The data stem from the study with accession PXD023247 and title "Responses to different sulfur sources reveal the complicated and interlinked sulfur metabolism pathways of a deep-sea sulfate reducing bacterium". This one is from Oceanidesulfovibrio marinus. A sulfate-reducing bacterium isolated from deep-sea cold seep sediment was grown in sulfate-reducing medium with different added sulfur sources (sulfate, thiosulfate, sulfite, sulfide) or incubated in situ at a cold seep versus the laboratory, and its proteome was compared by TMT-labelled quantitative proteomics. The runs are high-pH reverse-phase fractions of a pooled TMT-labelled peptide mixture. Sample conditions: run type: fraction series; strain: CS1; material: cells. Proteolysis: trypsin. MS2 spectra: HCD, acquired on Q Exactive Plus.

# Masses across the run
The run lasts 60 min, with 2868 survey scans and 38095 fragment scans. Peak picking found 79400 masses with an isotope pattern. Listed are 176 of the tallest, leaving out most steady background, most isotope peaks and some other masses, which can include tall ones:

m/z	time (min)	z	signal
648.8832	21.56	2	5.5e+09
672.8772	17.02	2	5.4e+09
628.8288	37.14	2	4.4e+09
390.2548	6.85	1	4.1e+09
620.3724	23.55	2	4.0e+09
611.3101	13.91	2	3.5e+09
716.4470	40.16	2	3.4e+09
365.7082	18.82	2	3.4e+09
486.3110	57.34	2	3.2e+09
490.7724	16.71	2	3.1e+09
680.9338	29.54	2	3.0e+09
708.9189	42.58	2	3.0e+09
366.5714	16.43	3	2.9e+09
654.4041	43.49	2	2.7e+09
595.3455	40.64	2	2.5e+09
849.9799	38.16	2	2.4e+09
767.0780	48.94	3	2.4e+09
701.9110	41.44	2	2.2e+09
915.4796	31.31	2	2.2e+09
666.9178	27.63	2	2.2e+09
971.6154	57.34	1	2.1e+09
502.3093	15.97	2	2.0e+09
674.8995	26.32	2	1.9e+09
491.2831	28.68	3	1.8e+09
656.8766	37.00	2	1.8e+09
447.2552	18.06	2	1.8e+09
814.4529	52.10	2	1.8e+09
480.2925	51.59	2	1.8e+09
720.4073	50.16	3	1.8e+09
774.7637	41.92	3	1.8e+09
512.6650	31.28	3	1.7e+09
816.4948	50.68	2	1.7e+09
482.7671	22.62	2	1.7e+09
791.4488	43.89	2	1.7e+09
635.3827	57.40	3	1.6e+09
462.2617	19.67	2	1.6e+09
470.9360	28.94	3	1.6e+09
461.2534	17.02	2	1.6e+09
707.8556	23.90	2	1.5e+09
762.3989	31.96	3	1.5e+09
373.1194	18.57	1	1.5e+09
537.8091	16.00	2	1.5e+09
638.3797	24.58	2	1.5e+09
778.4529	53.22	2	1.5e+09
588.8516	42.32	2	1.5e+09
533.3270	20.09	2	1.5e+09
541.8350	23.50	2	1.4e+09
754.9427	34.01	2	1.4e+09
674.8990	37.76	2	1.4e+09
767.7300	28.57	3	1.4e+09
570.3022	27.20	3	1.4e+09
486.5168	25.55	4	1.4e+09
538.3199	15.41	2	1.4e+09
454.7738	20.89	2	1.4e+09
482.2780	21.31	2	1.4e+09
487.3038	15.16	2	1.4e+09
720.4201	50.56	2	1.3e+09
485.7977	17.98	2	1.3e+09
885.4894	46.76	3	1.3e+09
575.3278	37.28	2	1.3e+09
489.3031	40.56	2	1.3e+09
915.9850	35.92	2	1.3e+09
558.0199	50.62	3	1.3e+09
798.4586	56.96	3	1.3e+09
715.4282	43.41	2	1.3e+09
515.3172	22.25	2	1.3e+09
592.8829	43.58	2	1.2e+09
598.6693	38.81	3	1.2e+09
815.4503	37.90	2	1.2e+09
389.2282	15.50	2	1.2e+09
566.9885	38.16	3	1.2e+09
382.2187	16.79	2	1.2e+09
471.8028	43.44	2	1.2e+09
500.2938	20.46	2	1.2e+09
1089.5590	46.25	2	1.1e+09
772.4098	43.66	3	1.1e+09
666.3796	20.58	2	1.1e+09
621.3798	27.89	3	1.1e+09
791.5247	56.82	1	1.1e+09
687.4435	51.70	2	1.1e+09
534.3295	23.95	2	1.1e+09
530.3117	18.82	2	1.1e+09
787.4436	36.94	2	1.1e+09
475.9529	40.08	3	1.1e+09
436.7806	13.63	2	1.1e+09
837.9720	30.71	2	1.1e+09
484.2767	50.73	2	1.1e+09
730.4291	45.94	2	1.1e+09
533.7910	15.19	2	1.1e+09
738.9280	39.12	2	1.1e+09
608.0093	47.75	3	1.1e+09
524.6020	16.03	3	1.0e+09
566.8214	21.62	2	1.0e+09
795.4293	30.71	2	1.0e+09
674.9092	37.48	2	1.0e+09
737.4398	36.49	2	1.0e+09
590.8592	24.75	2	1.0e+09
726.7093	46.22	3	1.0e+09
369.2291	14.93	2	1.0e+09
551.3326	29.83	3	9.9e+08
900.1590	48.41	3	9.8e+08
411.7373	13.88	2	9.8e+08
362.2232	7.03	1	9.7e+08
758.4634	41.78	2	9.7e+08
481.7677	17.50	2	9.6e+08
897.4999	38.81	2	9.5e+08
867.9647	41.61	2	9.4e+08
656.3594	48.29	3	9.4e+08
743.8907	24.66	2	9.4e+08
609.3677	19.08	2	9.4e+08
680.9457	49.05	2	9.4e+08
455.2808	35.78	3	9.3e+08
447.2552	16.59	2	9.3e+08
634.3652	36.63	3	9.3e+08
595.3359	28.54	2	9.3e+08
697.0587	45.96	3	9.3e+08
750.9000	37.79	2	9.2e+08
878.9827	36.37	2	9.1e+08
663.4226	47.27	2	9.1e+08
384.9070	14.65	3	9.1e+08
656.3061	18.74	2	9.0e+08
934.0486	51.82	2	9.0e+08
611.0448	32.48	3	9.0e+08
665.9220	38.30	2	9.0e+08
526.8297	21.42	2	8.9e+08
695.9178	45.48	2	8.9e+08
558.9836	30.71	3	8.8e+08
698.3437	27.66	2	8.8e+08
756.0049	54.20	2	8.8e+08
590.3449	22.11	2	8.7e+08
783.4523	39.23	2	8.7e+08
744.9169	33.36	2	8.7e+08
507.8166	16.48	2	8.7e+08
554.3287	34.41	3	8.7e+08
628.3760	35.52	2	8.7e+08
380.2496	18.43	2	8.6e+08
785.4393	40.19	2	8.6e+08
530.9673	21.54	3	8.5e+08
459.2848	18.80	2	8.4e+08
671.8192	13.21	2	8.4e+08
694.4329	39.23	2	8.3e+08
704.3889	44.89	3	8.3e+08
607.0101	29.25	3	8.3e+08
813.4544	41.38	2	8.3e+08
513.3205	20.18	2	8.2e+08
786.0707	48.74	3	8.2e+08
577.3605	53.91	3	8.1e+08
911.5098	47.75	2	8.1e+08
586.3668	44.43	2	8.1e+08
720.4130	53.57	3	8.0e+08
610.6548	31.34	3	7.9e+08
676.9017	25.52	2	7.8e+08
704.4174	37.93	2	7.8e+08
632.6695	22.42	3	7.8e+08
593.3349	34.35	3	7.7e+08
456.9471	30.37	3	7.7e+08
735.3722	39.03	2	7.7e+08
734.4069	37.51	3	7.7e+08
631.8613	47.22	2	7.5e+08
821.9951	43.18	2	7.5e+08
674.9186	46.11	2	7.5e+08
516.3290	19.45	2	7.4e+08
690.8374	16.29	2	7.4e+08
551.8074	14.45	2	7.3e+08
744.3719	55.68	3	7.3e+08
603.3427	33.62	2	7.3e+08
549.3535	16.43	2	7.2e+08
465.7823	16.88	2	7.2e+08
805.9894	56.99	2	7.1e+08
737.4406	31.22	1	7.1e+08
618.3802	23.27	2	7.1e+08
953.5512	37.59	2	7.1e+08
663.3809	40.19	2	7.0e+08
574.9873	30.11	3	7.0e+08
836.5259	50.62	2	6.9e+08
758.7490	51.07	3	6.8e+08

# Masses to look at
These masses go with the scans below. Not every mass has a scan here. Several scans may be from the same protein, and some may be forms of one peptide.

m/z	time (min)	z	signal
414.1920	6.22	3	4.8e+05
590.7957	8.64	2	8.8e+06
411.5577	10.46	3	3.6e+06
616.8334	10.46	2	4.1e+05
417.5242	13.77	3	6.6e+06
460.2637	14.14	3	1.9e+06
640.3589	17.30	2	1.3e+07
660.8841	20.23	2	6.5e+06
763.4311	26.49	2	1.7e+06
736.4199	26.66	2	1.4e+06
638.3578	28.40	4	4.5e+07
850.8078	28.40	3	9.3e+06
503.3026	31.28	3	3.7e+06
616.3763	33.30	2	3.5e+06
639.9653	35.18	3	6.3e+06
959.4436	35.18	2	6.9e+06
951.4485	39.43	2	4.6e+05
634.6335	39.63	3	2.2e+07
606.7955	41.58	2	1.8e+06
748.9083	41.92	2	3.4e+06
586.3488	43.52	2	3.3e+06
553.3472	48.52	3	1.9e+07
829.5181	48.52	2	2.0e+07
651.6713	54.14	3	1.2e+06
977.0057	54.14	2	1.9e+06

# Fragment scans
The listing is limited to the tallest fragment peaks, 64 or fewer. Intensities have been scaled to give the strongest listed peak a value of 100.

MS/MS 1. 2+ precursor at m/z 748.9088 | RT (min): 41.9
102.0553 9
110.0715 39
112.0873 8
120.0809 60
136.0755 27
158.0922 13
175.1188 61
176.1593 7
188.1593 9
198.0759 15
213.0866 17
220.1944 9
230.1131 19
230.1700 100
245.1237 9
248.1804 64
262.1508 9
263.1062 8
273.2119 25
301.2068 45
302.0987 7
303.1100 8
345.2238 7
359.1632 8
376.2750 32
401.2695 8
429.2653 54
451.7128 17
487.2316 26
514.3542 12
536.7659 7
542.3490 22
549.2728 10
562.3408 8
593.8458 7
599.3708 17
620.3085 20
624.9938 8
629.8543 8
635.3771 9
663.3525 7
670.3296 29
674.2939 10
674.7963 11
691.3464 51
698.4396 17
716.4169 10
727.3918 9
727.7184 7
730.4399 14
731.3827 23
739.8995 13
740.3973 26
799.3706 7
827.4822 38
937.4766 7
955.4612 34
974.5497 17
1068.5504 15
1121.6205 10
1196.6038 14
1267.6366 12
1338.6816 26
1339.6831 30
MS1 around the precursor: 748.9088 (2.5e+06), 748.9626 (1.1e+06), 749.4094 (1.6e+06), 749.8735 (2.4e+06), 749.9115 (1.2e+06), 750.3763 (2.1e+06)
Interpreted peaks: 175.12 y1 +R; 262.15 y2 +S; 670.33 y5 +FFN; 799.37 y6 +E; 955.46 y8 +GV; 1068.55 y9 +I; 1196.60 y10 +Q; 301.21 b1 +[+229.1629]-A; 429.27 b2 +Q; 542.35 b3 +I; 599.37 b4 +G; 698.44 b5 +V; 827.48 b6 +E; 974.55 b7 +F; 1121.62 b8 +F; 158.09 y1-17; 245.12 y2-17; 359.16 y3-17; 273.21 a1; 401.27 a2; 514.35 a3; 739.90 prec-18(2+); 740.40 prec-17(2+); 102.06 Imm-E; 112.09 Imm-R-17; 120.08 Imm-F; 230.17 intact tag
Peptide matches:
1) [+229.1629]-AQIGVEFFNSR [0.99]
Protein: DNA gyrase subunit B (gyrB, A0A6P1ZNB8)

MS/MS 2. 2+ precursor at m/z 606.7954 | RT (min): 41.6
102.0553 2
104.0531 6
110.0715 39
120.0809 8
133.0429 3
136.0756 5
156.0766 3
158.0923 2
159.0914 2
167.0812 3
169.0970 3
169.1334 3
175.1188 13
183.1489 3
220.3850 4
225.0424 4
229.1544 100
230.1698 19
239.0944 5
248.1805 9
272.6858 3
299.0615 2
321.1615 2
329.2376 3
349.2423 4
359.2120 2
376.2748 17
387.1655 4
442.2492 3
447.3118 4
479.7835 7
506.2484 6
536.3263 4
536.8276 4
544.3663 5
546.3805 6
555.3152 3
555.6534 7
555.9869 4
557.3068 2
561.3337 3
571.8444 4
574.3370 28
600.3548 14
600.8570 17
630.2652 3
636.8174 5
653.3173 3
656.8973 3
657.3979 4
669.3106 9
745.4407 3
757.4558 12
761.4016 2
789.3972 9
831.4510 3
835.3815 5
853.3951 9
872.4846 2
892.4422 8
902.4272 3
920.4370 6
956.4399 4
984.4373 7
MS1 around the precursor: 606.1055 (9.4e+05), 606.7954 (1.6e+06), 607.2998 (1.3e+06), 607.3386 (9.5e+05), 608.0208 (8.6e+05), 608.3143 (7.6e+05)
Interpreted peaks: no ion series assigned
Peptide matches: unassigned

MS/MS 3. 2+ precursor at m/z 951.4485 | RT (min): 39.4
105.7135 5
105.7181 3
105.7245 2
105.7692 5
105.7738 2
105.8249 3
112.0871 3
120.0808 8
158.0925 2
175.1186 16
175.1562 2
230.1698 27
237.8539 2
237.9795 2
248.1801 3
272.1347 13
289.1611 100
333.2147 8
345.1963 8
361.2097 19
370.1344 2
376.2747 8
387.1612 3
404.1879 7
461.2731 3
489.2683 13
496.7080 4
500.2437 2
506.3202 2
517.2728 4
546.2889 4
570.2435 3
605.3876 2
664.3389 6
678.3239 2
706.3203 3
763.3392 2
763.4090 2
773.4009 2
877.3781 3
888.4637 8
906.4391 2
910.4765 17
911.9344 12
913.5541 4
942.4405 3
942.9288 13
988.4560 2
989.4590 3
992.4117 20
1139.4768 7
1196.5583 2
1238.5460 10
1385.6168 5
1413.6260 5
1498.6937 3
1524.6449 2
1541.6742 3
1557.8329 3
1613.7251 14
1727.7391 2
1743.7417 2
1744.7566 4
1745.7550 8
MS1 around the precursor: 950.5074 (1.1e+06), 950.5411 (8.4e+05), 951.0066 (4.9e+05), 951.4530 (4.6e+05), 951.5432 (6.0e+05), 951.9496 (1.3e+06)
Interpreted peaks: 175.12 y1 +R; 289.16 y2 +N; 404.19 y3 +D; 517.27 y4 +I; 664.34 y5 +F; 763.41 y6 +V; 910.48 y7 +F; 1196.56 y10 +GND; 1413.63 y12 +GC[+57.0215]; 1541.67 y13 +Q; 361.21 b1 +[+229.1629]-M; 489.27 b2 +Q; 546.29 b3 +G; 706.32 b4 +C[+57.0215]; 763.34 b5 +G; 877.38 b6 +N; 992.41 b7 +D; 1139.48 b8 +F; 1238.55 b9 +V; 1385.62 b10 +F; 1498.69 b11 +I; 1613.73 b12 +D; 158.09 y1-17; 272.13 y2-17; 387.16 y3-17; 500.24 y4-17; 1524.64 y13-17; 333.21 a1; 461.27 a2; 678.32 a4; 942.44 prec-18(2+); 942.93 prec-17(2+); 112.09 Imm-R-17; 120.08 Imm-F; 230.17 intact tag
Peptide matches:
1) [+229.1629]-MQGC[+57.0215]GNDFVFIDNR [0.99]
Protein: Diaminopimelate epimerase (dapF, A0A6P1ZCQ3)

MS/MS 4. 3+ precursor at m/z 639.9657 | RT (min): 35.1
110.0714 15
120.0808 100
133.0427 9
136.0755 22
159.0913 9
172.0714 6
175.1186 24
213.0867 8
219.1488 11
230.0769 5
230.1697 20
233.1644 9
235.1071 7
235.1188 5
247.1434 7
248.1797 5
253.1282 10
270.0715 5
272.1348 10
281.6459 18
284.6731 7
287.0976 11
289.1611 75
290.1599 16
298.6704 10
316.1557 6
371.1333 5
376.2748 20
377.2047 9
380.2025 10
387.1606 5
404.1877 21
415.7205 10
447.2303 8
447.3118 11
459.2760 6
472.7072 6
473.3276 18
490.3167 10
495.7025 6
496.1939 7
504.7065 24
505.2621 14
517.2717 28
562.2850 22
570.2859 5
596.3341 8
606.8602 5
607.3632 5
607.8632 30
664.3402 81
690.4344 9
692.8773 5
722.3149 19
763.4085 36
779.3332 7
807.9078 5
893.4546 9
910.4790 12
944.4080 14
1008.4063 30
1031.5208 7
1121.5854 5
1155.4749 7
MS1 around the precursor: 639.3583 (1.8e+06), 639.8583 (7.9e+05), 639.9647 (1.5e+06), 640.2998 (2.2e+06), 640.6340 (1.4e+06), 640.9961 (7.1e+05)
Relative to scan 3, this peptide measures about 15.99 Da heavier. Recurring here: that scan's y1, y2, y3, y4, y5, y6 and y7. Moved by the same mass: that scan's b1 to 377.20, b2 to 505.26, b3 to 562.29, b4 to 722.31, b5 to 779.33.
Interpreted peaks: 175.12 y1 +R; 289.16 y2 +N; 404.19 y3 +D; 517.27 y4 +I; 664.34 y5 +F; 763.41 y6 +V; 910.48 y7 +F; 377.20 b1 +[+229.1629]-M[+15.9949]; 505.26 b2 +Q; 562.29 b3 +G; 722.31 b4 +C[+57.0215]; 779.33 b5 +G; 1008.41 b7 +ND; 1155.47 b8 +F; 272.13 y2-17; 387.16 y3-17; 893.45 y7-17; 447.23 y7-17(2+); 944.41 b7-64; 172.07 internal GN; 219.15 internal FV-28; 230.08 internal ND; 247.14 internal FV; 287.10 internal GND; 120.08 Imm-F; 133.04 Imm-C(cam); 230.17 intact tag
Peptide matches:
1) [+229.1629]-M[+15.9949]QGC[+57.0215]GNDFVFIDNR [0.99]
Protein: Diaminopimelate epimerase (dapF, A0A6P1ZCQ3)

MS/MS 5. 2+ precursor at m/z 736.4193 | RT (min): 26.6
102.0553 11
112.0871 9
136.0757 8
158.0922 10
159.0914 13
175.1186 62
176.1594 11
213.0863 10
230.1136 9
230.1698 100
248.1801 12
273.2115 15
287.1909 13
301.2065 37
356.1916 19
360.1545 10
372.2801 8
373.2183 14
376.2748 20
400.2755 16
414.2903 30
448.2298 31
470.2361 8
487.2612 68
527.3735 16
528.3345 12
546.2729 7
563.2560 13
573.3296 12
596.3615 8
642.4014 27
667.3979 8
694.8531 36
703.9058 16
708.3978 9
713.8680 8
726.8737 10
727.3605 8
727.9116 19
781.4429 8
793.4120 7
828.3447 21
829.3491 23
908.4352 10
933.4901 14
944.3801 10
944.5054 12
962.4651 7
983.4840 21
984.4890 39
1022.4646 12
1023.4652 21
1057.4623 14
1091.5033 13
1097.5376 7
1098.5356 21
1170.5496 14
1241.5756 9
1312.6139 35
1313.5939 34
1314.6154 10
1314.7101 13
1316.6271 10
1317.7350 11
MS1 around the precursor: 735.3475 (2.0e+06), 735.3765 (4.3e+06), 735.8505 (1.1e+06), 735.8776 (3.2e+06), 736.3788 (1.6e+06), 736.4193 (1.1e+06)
Interpreted peaks: 376.27 y1 +K[+229.1629]; 596.36 y3 +GY; 667.40 y4 +A; 781.44 y5 +N; 944.51 y6 +Y; 287.19 b1 +[+229.1629]-G; 400.28 b2 +L; 528.33 b3 +Q; 372.28 a2; 727.91 prec-17(2+); 136.08 Imm-Y; 230.17 intact tag
Peptide matches:
1) [+229.1629]-GLQYNAGYK[+229.1629] [0.90]
Protein: DNA gyrase subunit B (gyrB, A0A6P1ZNB8)

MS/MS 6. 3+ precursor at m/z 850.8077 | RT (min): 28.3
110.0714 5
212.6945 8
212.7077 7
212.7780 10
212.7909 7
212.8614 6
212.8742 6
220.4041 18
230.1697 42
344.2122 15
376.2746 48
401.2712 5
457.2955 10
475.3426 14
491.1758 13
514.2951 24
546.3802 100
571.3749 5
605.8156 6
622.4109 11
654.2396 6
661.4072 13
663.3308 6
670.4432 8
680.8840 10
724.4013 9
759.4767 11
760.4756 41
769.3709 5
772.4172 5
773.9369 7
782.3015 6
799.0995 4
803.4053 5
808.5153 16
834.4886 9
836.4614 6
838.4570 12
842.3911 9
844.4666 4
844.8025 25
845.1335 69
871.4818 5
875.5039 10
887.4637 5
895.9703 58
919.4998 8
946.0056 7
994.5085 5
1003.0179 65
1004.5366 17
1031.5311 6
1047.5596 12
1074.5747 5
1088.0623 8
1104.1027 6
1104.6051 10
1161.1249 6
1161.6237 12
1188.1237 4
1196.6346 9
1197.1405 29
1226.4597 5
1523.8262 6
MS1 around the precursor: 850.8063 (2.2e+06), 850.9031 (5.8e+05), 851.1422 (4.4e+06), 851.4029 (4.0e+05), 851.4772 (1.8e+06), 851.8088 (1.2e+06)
Interpreted peaks: 376.27 y1 +K[+229.1629]; 546.38 y3 +GL; 661.41 y4 +D; 760.48 y5 +V; 875.50 y6 +D; 1004.54 y7 +E; 1523.83 y12; 1047.56 y17(2+); 1104.10 y18(2+) +L; 344.21 b1 +[+229.1629]-N; 457.30 b2 +L; 772.42 b5 +SNN; 871.48 b6 +V; 514.30 b7(2+) +R; 680.88 b10(2+) +PVH; 724.40 b11(2+) +S; 773.94 b12(2+) +V; 838.46 b13(2+) +E; 895.97 b14(2+) +D; 1003.02 b16(2+) +VD; 1031.53 b17(2+) +G; 1088.06 b18(2+) +L; 887.46 b14-17(2+); 994.51 b16-17(2+); 844.80 prec-18(3+); 845.13 prec-17(3+); 110.07 Imm-H; 230.17 intact tag; 1104.61 y18(2+) iso1
Peptide matches:
1) [+229.1629]-NLSNNVRPVHSVEDVDGLK[+229.1629] [0.99]
Protein: TRAP transporter substrate-binding protein (E8L03_18850, A0ABX6NJM5)

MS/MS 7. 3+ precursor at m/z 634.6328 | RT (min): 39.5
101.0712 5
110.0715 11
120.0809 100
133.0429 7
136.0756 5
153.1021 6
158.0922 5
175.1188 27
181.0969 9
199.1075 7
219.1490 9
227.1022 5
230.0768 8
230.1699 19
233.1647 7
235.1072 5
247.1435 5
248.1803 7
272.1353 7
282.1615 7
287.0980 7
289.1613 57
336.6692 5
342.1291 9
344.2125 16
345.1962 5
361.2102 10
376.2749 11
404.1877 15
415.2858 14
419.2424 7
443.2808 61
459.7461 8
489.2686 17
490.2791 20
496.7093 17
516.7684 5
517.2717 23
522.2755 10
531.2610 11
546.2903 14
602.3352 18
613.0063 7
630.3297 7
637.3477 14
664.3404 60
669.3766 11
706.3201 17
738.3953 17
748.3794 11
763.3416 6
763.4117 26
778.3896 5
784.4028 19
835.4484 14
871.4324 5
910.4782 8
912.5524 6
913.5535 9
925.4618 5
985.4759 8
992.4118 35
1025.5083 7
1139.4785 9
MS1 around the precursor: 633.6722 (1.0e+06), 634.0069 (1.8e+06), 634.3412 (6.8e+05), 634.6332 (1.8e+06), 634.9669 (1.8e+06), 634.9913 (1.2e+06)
Same neutral mass as scan 3, in a different charge state and at about the same time. Recurring here: scan 3's b8, y1, y2, y3, y4, y5, y6 and y7.
Interpreted peaks: 175.12 y1 +R; 289.16 y2 +N; 404.19 y3 +D; 517.27 y4 +I; 664.34 y5 +F; 763.41 y6 +V; 910.48 y7 +F; 1025.51 y8 +D; 361.21 b1 +[+229.1629]-M; 489.27 b2 +Q; 546.29 b3 +G; 706.32 b4 +C[+57.0215]; 763.34 b5 +G; 992.41 b7 +ND; 1139.48 b8 +F; 158.09 y1-17; 272.14 y2-17; 219.15 internal FV-28; 230.08 internal ND; 247.14 internal FV; 287.10 internal GND; 101.07 Imm-Q; 120.08 Imm-F; 133.04 Imm-C(cam); 230.17 intact tag
Peptide matches:
1) [+229.1629]-MQGC[+57.0215]GNDFVFIDNR [0.99]
Protein: Diaminopimelate epimerase (dapF, A0A6P1ZCQ3)

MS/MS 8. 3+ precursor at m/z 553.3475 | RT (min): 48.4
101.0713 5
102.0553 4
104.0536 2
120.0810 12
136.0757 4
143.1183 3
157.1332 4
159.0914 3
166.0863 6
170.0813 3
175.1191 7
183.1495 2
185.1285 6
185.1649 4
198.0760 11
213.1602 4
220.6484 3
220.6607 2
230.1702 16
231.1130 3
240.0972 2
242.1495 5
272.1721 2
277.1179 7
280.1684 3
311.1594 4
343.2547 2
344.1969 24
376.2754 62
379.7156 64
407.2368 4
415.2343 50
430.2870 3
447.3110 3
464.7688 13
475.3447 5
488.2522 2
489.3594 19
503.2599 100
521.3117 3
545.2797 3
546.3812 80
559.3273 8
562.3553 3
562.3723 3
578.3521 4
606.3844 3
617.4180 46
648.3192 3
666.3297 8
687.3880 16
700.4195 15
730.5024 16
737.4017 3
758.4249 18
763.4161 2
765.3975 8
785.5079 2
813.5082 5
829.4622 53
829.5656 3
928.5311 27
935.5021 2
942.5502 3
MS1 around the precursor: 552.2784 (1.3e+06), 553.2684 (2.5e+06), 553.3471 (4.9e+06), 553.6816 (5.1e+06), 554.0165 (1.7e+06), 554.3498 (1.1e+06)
Interpreted peaks: 376.28 y1 +K[+229.1629]; 489.36 y2 +L; 546.38 y3 +G; 617.42 y4 +A; 730.50 y5 +L; 829.57 y6 +V; 430.29 b2 +[+229.1629]-SL; 559.33 b3 +E; 687.39 b4 +Q; 758.42 b5 +A; 829.46 b6 +A; 928.53 b7 +V; 157.13 internal LA-28; 185.13 internal LA; 185.16 internal VL-28; 213.16 internal VL; 242.15 internal AAV; 101.07 Imm-Q; 102.06 Imm-E; 230.17 intact tag
Peptide matches:
1) [+229.1629]-SLEQAAVLAGLK[+229.1629] [0.99]
Protein: NFACT RNA-binding domain-containing protein (DQK91_15105, A0A6P1ZGL4)

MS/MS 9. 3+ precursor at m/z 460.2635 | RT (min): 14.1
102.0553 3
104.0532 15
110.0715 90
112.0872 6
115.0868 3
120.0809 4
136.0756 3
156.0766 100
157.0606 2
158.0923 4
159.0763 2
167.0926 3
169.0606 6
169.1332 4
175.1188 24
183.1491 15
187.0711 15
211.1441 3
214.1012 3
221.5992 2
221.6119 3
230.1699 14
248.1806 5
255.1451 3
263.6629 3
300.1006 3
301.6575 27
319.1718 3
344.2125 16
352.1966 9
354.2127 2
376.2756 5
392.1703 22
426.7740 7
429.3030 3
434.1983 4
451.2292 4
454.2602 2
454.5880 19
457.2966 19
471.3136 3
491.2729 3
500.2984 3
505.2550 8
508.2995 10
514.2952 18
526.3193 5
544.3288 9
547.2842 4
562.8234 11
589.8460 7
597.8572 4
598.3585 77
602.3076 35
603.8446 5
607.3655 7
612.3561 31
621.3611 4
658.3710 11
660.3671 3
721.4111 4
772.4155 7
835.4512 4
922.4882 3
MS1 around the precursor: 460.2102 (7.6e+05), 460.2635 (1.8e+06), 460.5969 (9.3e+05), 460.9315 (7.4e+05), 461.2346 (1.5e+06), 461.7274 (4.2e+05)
Against scan 6, this peptide measures about 1171.63 Da lighter. Shared peaks include scan 6's b1, b2, b5 and b7(2+). Moved by the same mass: that scan's y12 to 352.20 (y3 here).
Interpreted peaks: 156.08 y1 +H; 255.15 y2 +V; 352.20 y3 +P; 508.30 y4 +R; 607.37 y5 +V; 721.41 y6 +N; 835.45 y7 +N; 922.49 y8 +S; 344.21 b1 +[+229.1629]-N; 457.30 b2 +L; 544.33 b3 +S; 658.37 b4 +N; 772.42 b5 +N; 514.30 b7(2+) +VR; 562.82 b8(2+) +P; 612.36 b9(2+) +V; 491.27 y4-17; 526.32 b3-18; 603.84 b9-17(2+); 429.30 a2; 454.26 prec-18(3+); 454.59 prec-17(3+); 110.07 Imm-H; 112.09 Imm-R-17; 230.17 intact tag
Peptide matches:
1) [+229.1629]-NLSNNVRPVH [0.99]
Protein: TRAP transporter substrate-binding protein (E8L03_18850, A0ABX6NJM5)

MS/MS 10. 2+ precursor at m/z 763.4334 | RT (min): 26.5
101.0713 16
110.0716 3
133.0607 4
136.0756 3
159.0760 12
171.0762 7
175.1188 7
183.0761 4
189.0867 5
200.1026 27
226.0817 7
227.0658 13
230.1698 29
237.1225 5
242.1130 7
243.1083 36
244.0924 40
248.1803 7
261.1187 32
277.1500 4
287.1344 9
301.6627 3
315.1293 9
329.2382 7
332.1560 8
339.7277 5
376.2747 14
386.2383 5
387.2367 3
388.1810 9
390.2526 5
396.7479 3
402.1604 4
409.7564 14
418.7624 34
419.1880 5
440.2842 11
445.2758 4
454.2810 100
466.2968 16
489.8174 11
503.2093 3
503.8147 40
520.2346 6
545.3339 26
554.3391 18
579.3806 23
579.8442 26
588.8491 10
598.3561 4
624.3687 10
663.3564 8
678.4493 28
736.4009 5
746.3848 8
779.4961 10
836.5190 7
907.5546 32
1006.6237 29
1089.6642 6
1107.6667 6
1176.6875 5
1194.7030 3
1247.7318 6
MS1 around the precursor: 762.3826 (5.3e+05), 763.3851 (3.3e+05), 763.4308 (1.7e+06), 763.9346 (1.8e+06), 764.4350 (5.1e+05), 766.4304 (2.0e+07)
Interpreted peaks: 133.06 y1 +N; 261.12 y2 +Q; 332.16 y3 +A; 419.19 y4 +S; 520.23 y5 +T; 329.24 b1 +[+229.1629]-V; 466.30 b2 +H; 579.38 b3 +I; 678.45 b4 +V; 779.50 b5 +T; 836.52 b6 +G; 418.76 b6(2+); 907.55 b7 +A; 454.28 b7(2+); 1006.62 b8 +V; 503.81 b8(2+); 1107.67 b9 +T; 554.34 b9(2+); 1194.70 b10 +S; 243.11 y2-18; 244.09 y2-17; 315.13 y3-17; 402.16 y4-17; 503.21 y5-17; 409.76 b6-18(2+); 445.28 b7-18(2+); 1089.66 b9-18; 545.33 b9-18(2+); 1176.69 b10-18; 588.85 b10-18(2+); 1247.73 b11-18; 624.37 b11-18(2+); 159.08 internal TG; 171.08 internal TS-18; 189.09 internal TS; 200.10 internal AQ; 287.13 internal SAQ; 388.18 internal TSAQ; 101.07 Imm-Q; 110.07 Imm-H; 230.17 intact tag
Peptide matches:
1) [+229.1629]-VHIVTGAVTSAQN [0.99]
Protein: Cell division protein FtsA (ftsA, A0A6P1ZMZ6)

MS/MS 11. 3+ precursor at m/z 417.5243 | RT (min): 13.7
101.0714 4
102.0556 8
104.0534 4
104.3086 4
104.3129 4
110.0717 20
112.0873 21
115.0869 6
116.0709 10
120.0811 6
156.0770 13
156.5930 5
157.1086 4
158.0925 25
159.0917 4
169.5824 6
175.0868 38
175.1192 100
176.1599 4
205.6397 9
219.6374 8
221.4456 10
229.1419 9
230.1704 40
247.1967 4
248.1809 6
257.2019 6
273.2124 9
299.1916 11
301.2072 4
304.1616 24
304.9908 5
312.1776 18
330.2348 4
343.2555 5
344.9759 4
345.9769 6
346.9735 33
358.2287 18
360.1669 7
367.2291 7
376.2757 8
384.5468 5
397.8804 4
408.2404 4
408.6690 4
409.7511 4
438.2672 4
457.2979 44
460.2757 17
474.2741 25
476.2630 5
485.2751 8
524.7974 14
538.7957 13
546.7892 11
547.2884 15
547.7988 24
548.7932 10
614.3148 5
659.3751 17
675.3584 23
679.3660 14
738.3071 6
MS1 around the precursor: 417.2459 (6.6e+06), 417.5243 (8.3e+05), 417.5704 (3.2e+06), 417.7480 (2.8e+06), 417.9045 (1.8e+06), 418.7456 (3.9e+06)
Interpreted peaks: no ion series assigned
Peptide matches: unassigned

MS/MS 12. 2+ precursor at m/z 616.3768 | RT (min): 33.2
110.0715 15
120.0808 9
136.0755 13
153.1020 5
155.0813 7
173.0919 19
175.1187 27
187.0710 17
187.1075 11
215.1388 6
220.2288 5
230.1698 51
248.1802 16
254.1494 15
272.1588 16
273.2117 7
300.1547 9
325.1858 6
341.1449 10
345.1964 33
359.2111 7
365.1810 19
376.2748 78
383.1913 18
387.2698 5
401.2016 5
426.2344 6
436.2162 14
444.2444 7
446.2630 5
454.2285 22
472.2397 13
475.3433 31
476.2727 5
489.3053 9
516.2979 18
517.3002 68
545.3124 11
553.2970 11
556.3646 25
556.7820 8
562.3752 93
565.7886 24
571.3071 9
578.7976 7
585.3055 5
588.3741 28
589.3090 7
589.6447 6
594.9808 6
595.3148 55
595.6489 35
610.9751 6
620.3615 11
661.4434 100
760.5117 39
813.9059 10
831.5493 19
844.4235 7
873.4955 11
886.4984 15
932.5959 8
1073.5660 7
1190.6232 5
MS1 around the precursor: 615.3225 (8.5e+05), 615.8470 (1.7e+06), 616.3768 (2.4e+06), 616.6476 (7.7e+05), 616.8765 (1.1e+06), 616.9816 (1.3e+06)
Interpreted peaks: 376.27 y1 +K[+229.1629]; 475.34 y2 +V; 562.38 y3 +S; 661.44 y4 +V; 760.51 y5 +V; 831.55 y6 +A; 932.60 y7 +T; 187.07 b2 +EG; 300.15 b3 +L; 401.20 b4 +T; 472.24 b5 +A; 571.31 b6 +V; 383.19 b4-18; 454.23 b5-18; 553.30 b6-18; 272.16 a3; 444.24 a5; 155.08 internal TA-18; 173.09 internal TA; 187.11 internal VS; 215.14 internal LT; 230.17 intact tag
Peptide matches:
1) EGLTAVVSVK[+229.1629] [0.99]
Protein: DNA gyrase subunit B (gyrB, A0A6P1ZNB8)

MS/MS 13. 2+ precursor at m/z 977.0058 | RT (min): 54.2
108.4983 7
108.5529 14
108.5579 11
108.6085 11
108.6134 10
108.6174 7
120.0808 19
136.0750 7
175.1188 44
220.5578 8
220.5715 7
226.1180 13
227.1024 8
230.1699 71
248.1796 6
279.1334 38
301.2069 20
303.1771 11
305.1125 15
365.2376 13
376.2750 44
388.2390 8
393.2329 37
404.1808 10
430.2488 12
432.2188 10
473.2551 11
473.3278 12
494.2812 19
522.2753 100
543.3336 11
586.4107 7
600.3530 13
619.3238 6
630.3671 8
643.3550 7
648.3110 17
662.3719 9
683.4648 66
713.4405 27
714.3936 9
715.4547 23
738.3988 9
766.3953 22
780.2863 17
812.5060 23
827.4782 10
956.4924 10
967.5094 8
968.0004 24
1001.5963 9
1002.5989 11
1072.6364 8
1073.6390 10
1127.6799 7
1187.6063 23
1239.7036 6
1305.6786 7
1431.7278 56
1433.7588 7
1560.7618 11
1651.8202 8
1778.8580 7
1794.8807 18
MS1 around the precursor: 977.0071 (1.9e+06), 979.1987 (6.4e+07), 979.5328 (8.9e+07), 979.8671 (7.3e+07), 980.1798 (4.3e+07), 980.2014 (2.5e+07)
Interpreted peaks: 175.12 y1 +R; 648.31 y5; 1187.61 y10; 1431.73 y12 +PF; 1560.76 y13 +E; 393.23 b1 +[+229.1629]-Y; 522.28 b2 +E; 619.32 b3 +P; 766.40 b4 +F; 1305.68 b9; 365.24 a1; 494.28 a2; 738.40 a4; 968.00 prec-18(2+); 120.08 Imm-F; 136.08 Imm-Y; 230.17 intact tag
Peptide matches:
1) [+229.1629]-YEPFPLSLEAC[+57.0215]LER [0.90]
Protein: TolC family protein (DQK91_01455, A0A6P1ZLE0)

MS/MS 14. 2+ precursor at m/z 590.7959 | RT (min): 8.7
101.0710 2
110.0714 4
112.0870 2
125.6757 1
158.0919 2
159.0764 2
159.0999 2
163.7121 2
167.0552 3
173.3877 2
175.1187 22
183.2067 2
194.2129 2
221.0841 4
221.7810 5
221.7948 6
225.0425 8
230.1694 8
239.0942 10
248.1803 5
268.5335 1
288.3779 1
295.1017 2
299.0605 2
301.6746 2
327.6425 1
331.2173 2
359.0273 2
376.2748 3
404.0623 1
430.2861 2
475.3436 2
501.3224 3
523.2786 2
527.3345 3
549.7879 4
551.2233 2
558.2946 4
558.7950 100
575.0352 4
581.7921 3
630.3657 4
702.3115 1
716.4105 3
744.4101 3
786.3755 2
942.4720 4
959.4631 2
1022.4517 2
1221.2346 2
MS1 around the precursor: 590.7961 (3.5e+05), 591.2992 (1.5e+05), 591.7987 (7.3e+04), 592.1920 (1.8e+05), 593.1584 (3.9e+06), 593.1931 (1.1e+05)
Interpreted peaks: 175.12 y1 +R; 551.22 y4 +NM[+15.9949]D; 331.22 b1 +[+229.1629]-T; 430.29 b2 +V; 501.32 b3 +A; 630.37 b4 +E; 744.41 b5 +N; 158.09 y1-17; 786.38 y7-64; 942.47 b7-64; 716.41 a5; 558.80 prec-64(2+); 581.79 prec-18(2+); 112.09 Imm-R-17; 230.17 intact tag
Peptide matches:
1) [+229.1629]-TVAENM[+15.9949]DR [0.99]
Protein: NFACT RNA-binding domain-containing protein (DQK91_15105, A0A6P1ZGL4)

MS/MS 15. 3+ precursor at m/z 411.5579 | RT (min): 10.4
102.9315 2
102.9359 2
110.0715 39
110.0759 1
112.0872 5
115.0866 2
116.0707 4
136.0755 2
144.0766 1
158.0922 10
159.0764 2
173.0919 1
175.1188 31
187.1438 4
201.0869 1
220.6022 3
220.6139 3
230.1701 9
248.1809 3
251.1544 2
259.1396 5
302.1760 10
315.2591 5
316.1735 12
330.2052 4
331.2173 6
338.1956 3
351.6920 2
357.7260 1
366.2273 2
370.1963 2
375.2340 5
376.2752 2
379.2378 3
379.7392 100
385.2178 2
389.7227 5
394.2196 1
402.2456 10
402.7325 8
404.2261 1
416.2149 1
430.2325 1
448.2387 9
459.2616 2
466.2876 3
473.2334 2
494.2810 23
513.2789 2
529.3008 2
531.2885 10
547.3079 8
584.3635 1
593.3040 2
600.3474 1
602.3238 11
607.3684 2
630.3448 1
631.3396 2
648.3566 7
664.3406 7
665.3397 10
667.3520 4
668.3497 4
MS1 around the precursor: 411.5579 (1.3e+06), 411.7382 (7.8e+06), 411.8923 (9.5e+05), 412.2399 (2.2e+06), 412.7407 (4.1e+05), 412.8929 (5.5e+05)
Interpreted peaks: 175.12 y1 +R; 402.25 y4 +GGI; 531.29 y5 +E; 602.32 y6 +A; 370.20 y7(2+) +H; 331.22 b1 +[+229.1629]-T; 494.28 b2 +Y; 631.34 b3 +H; 316.17 b3(2+); 351.69 b4(2+) +A; 416.21 b5(2+) +E; 473.23 b7(2+) +GG; 158.09 y1-17; 385.22 y4-17; 513.28 y5-18; 466.29 a2; 110.07 Imm-H; 112.09 Imm-R-17; 136.08 Imm-Y; 230.17 intact tag
Peptide matches:
1) [+229.1629]-TYHAEGGIR [0.99]
Protein: DNA gyrase subunit B (gyrB, A0A6P1ZNB8)

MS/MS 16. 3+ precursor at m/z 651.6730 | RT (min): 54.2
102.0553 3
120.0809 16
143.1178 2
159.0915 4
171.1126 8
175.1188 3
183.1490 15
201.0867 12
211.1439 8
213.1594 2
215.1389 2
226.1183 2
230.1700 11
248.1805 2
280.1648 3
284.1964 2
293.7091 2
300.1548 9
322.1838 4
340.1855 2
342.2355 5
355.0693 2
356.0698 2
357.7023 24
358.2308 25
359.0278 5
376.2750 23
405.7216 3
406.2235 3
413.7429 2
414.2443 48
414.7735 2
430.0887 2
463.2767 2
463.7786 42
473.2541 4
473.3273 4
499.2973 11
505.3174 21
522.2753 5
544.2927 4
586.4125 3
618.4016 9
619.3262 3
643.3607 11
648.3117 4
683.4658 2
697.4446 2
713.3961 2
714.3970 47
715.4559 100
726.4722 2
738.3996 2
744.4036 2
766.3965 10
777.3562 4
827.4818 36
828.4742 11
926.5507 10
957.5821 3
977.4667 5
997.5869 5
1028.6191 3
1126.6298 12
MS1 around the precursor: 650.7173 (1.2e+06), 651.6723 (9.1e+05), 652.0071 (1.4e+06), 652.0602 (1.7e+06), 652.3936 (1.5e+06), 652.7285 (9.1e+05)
Same neutral mass as scan 13, in a different charge state and at about the same time. Shared peaks include that scan's b2, b3, b4, y1 and y5.
Interpreted peaks: 175.12 y1 +R; 648.31 y5; 777.36 y6 +E; 977.47 y8 +SL; 522.28 b2 +[+229.1629]-YE; 619.33 b3 +P; 766.40 b4 +F; 738.40 a4; 102.06 Imm-E; 120.08 Imm-F; 230.17 intact tag
Peptide matches:
1) [+229.1629]-YEPFPLSLEAC[+57.0215]LER [0.90]
Protein: TolC family protein (DQK91_01455, A0A6P1ZLE0)

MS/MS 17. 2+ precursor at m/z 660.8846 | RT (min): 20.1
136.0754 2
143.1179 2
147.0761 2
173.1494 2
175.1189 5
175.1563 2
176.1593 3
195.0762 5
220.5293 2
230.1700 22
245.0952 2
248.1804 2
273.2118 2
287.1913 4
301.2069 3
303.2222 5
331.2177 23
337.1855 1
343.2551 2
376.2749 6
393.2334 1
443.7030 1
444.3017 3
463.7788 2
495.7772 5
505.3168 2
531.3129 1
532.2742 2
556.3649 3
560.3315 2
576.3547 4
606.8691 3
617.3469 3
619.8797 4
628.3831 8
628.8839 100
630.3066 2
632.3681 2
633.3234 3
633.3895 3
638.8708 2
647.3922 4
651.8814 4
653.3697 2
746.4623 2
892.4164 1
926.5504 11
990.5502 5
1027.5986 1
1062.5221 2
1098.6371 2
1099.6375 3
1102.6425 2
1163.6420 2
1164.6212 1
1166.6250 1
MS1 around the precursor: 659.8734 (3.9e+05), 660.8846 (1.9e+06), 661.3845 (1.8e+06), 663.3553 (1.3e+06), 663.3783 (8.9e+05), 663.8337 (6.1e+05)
Interpreted peaks: 376.27 y1 +K[+229.1629]; 505.32 y2 +E; 576.35 y3 +A; 647.39 y4 +A; 746.46 y5 +V; 990.55 y7 +PM[+15.9949]; 495.78 y7(2+); 331.22 b1 +[+229.1629]-T; 926.55 y7-64; 463.78 y7-64(2+); 303.22 a1; 628.88 prec-64(2+); 651.88 prec-18(2+); 230.17 intact tag
Peptide matches:
1) [+229.1629]-TPM[+15.9949]VAAEK[+229.1629] [0.99]
Protein: Cell division protein FtsA (ftsA, A0A6P1ZMZ6)

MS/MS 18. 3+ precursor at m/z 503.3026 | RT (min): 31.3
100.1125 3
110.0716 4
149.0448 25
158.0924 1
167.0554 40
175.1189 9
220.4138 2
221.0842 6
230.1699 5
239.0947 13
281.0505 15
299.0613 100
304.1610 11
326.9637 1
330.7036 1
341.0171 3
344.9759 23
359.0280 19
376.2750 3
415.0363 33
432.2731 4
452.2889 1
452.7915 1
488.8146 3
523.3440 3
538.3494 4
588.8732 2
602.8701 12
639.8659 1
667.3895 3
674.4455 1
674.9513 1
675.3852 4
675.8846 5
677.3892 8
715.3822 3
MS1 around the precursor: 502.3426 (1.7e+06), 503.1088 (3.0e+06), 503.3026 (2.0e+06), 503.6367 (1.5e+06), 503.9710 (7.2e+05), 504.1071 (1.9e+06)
Interpreted peaks: 175.12 y1 +R; 304.16 y2 +E; 432.27 b3(2+) +[+229.1629]-FK[+229.1629]E; 488.81 b4(2+) +L; 538.35 b5(2+) +V; 602.87 b6(2+) +E; 667.39 b7(2+) +E; 158.09 y1-17; 230.17 intact tag
Peptide matches:
1) [+229.1629]-FK[+229.1629]ELVEER [0.90]
Protein: TRAP transporter substrate-binding protein (E8L03_18850, A0ABX6NJM5)

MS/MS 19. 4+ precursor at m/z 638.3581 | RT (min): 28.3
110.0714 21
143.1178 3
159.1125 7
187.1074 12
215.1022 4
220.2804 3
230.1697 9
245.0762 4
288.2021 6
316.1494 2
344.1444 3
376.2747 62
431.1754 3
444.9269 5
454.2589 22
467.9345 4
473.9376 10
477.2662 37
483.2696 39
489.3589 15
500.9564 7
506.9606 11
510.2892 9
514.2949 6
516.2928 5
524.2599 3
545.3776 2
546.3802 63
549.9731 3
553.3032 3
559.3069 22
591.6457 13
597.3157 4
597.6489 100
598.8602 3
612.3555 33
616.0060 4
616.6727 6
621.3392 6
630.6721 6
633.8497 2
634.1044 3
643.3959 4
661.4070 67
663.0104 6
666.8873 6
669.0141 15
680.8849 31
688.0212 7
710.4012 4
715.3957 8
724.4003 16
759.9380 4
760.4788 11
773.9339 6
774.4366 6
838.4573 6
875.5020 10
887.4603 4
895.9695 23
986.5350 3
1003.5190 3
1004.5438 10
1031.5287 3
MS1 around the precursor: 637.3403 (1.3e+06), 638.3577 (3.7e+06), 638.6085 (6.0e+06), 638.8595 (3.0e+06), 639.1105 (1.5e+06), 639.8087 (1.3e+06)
Same neutral mass as scan 6, in a different charge state and at about the same time. Recurring here: scan 6's b14(2+), b17(2+), y1, y3, y4, y5, y6 and y7.
Interpreted peaks: 376.27 y1 +K[+229.1629]; 489.36 y2 +L; 546.38 y3 +G; 661.41 y4 +D; 760.48 y5 +V; 875.50 y6 +D; 1004.54 y7 +E; 514.29 b7(2+); 612.36 b9(2+) +PV; 680.88 b10(2+) +H; 454.26 b10(3+); 724.40 b11(2+) +S; 483.27 b11(3+); 773.93 b12(2+) +V; 516.29 b12(3+); 838.46 b13(2+) +E; 559.31 b13(3+); 895.97 b14(2+) +D; 597.65 b14(3+); 630.67 b15(3+) +V; 669.01 b16(3+) +D; 1031.53 b17(2+) +G; 688.02 b17(3+); 643.40 y4-18; 986.54 y7-18; 715.40 b11-18(2+); 887.46 b14-17(2+); 633.85 prec-18(4+); 634.10 prec-17(4+); 159.11 internal SV-28; 187.11 internal SV; 215.10 internal DV; 245.08 internal ED; 316.15 internal SVE; 344.14 internal VED; 431.18 internal SVED; 110.07 Imm-H; 230.17 intact tag; 774.44 b12(2+) iso1
Peptide matches:
1) [+229.1629]-NLSNNVRPVHSVEDVDGLK[+229.1629] [0.99]
Protein: TRAP transporter substrate-binding protein (E8L03_18850, A0ABX6NJM5)

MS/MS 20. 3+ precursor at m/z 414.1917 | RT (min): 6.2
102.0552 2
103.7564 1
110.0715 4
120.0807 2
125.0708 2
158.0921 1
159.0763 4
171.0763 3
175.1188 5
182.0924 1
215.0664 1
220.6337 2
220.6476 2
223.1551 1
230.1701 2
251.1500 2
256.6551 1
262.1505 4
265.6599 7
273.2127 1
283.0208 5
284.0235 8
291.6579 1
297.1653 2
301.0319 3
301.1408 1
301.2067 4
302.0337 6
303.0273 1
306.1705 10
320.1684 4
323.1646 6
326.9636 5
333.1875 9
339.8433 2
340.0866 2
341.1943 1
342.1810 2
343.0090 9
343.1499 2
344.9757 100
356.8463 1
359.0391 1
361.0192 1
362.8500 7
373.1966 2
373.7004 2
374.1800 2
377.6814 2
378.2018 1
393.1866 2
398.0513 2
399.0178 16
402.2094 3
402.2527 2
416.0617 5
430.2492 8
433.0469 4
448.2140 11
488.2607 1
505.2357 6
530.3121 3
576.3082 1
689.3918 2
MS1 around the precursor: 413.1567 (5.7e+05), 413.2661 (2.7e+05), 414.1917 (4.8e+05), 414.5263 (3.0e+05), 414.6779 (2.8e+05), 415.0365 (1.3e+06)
Interpreted peaks: 175.12 y1 +R; 262.15 y2 +S; 333.19 y3 +A; 301.21 b1 +[+229.1629]-A; 430.25 b2 +E; 158.09 y1-17; 273.21 a1; 402.25 a2; 102.06 Imm-E; 230.17 intact tag
Peptide matches:
1) [+229.1629]-AEM[+15.9949]C[+57.0215]GNASR [0.90]
Protein: Diaminopimelate epimerase (dapF, A0A6P1ZCQ3)

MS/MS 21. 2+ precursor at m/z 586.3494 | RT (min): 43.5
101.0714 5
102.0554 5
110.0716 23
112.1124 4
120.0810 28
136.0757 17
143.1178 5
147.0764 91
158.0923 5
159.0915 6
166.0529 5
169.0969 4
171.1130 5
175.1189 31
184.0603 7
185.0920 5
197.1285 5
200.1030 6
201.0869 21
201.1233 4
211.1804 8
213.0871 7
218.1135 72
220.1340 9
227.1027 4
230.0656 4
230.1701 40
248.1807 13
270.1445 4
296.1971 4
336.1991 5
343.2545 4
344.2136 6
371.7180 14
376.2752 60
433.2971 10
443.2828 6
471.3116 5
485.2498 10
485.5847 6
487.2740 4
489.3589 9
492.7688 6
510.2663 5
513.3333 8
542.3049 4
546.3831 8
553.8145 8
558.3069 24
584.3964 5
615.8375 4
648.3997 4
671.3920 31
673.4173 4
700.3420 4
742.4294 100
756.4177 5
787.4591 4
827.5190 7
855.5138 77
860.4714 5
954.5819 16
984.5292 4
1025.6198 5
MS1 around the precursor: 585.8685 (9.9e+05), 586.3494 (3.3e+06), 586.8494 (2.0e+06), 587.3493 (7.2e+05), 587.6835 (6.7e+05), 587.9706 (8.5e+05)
Interpreted peaks: 147.08 y1 +Q; 218.11 y2 +A; 344.21 b1 +[+229.1629]-N; 443.28 b2 +V; 558.31 b3 +D; 671.39 b4 +L; 742.43 b5 +A; 855.51 b6 +L; 954.58 b7 +V; 1025.62 b8 +A; 200.10 y2-18; 201.09 y2-17; 827.52 a6; 143.12 internal VA-28; 171.11 internal VA; 101.07 Imm-Q; 230.17 intact tag
Peptide matches:
1) [+229.1629]-NVDLALVAQ [0.99]
Protein: TolC family protein (DQK91_01455, A0A6P1ZLE0)

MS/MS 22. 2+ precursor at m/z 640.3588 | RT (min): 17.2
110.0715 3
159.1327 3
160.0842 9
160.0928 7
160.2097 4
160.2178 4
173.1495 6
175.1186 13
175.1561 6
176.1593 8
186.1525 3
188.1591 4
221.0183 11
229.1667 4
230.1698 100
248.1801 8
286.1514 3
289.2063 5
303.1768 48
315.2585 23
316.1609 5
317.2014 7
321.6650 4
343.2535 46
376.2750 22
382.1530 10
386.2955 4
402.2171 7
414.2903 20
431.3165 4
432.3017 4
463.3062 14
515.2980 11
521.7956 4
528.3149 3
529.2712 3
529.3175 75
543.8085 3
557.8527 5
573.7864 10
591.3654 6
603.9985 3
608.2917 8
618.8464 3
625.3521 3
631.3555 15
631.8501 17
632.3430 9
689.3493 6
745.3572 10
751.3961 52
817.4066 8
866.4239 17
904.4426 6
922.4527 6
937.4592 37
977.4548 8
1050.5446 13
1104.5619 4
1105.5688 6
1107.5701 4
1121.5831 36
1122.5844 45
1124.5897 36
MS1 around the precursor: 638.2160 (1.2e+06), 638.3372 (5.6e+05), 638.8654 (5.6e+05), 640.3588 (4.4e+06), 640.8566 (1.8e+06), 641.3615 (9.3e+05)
Interpreted peaks: 376.28 y1 +K[+229.1629]; 463.31 y2 +S; 591.37 y3 +Q; 751.40 y4 +C[+57.0215]; 866.42 y5 +D; 937.46 y6 +A; 343.25 b1 +[+229.1629]-L; 414.29 b2 +A; 529.32 b3 +D; 689.35 b4 +C[+57.0215]; 817.41 b5 +Q; 904.44 b6 +S; 315.26 a1; 386.30 a2; 631.36 prec-18(2+); 230.17 intact tag
Peptide matches:
1) [+229.1629]-LADC[+57.0215]QSK[+229.1629] [0.99]
Protein: DNA gyrase subunit B (gyrB, A0A6P1ZNB8)

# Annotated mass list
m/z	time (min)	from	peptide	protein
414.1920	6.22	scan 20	[+229.1629]-AEM[+15.9949]C[+57.0215]GNASR	dapF
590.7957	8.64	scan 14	[+229.1629]-TVAENM[+15.9949]DR	NFACT RNA-binding domain-containing protein (A0A6P1ZGL4)
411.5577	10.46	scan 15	[+229.1629]-TYHAEGGIR	gyrB
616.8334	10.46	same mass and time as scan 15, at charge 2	[+229.1629]-TYHAEGGIR	gyrB
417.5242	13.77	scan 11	unknown	-
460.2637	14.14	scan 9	[+229.1629]-NLSNNVRPVH	TRAP transporter substrate-binding protein (A0ABX6NJM5)
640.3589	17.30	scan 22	[+229.1629]-LADC[+57.0215]QSK[+229.1629]	gyrB
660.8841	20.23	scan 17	[+229.1629]-TPM[+15.9949]VAAEK[+229.1629]	ftsA
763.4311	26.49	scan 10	[+229.1629]-VHIVTGAVTSAQN	ftsA
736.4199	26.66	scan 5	[+229.1629]-GLQYNAGYK[+229.1629]	gyrB
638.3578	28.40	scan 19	[+229.1629]-NLSNNVRPVHSVEDVDGLK[+229.1629]	TRAP transporter substrate-binding protein (A0ABX6NJM5)
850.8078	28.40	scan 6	[+229.1629]-NLSNNVRPVHSVEDVDGLK[+229.1629]	TRAP transporter substrate-binding protein (A0ABX6NJM5)
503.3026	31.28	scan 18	[+229.1629]-FK[+229.1629]ELVEER	TRAP transporter substrate-binding protein (A0ABX6NJM5)
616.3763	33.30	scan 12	EGLTAVVSVK[+229.1629]	gyrB
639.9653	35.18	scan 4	[+229.1629]-M[+15.9949]QGC[+57.0215]GNDFVFIDNR	dapF
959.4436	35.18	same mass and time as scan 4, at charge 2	[+229.1629]-M[+15.9949]QGC[+57.0215]GNDFVFIDNR	dapF
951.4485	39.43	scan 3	[+229.1629]-MQGC[+57.0215]GNDFVFIDNR	dapF
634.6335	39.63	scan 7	[+229.1629]-MQGC[+57.0215]GNDFVFIDNR	dapF
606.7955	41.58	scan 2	unknown	-
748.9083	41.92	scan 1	[+229.1629]-AQIGVEFFNSR	gyrB
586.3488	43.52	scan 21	[+229.1629]-NVDLALVAQ	TolC family protein (A0A6P1ZLE0)
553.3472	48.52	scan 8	[+229.1629]-SLEQAAVLAGLK[+229.1629]	NFACT RNA-binding domain-containing protein (A0A6P1ZGL4)
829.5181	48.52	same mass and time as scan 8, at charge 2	[+229.1629]-SLEQAAVLAGLK[+229.1629]	NFACT RNA-binding domain-containing protein (A0A6P1ZGL4)
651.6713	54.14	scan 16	[+229.1629]-YEPFPLSLEAC[+57.0215]LER	TolC family protein (A0A6P1ZLE0)
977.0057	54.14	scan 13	[+229.1629]-YEPFPLSLEAC[+57.0215]LER	TolC family protein (A0A6P1ZLE0)

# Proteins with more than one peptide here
- Scans 1, 5, 12, 15 and 22: 5 peptides of DNA gyrase subunit B (gyrB, A0A6P1ZNB8). These scans cover residues 216-224, 255-263, 317-326, 407-413 and 665-675 of its 799 residues.
- Scans 3, 4, 7 and 20: 2 peptides of Diaminopimelate epimerase (dapF, A0A6P1ZCQ3). These scans cover residues 1-14 and 68-76 of its 269 residues.
- Scans 6, 9, 18 and 19: 3 peptides of TRAP transporter substrate-binding protein (E8L03_18850, A0ABX6NJM5). These scans cover residues 46-53 and 148-166 of its 327 residues.
- Scans 8 and 14: 2 peptides of NFACT RNA-binding domain-containing protein (DQK91_15105, A0A6P1ZGL4). These scans cover residues 349-356 and 474-485 of its 539 residues.
- Scans 10 and 17: 2 peptides of Cell division protein FtsA (ftsA, A0A6P1ZMZ6). These scans cover residues 154-166 and 245-252 of its 408 residues.
- Scans 13, 16 and 21: 2 peptides of TolC family protein (DQK91_01455, A0A6P1ZLE0). These scans cover residues 304-317 and 505-513 of its 513 residues.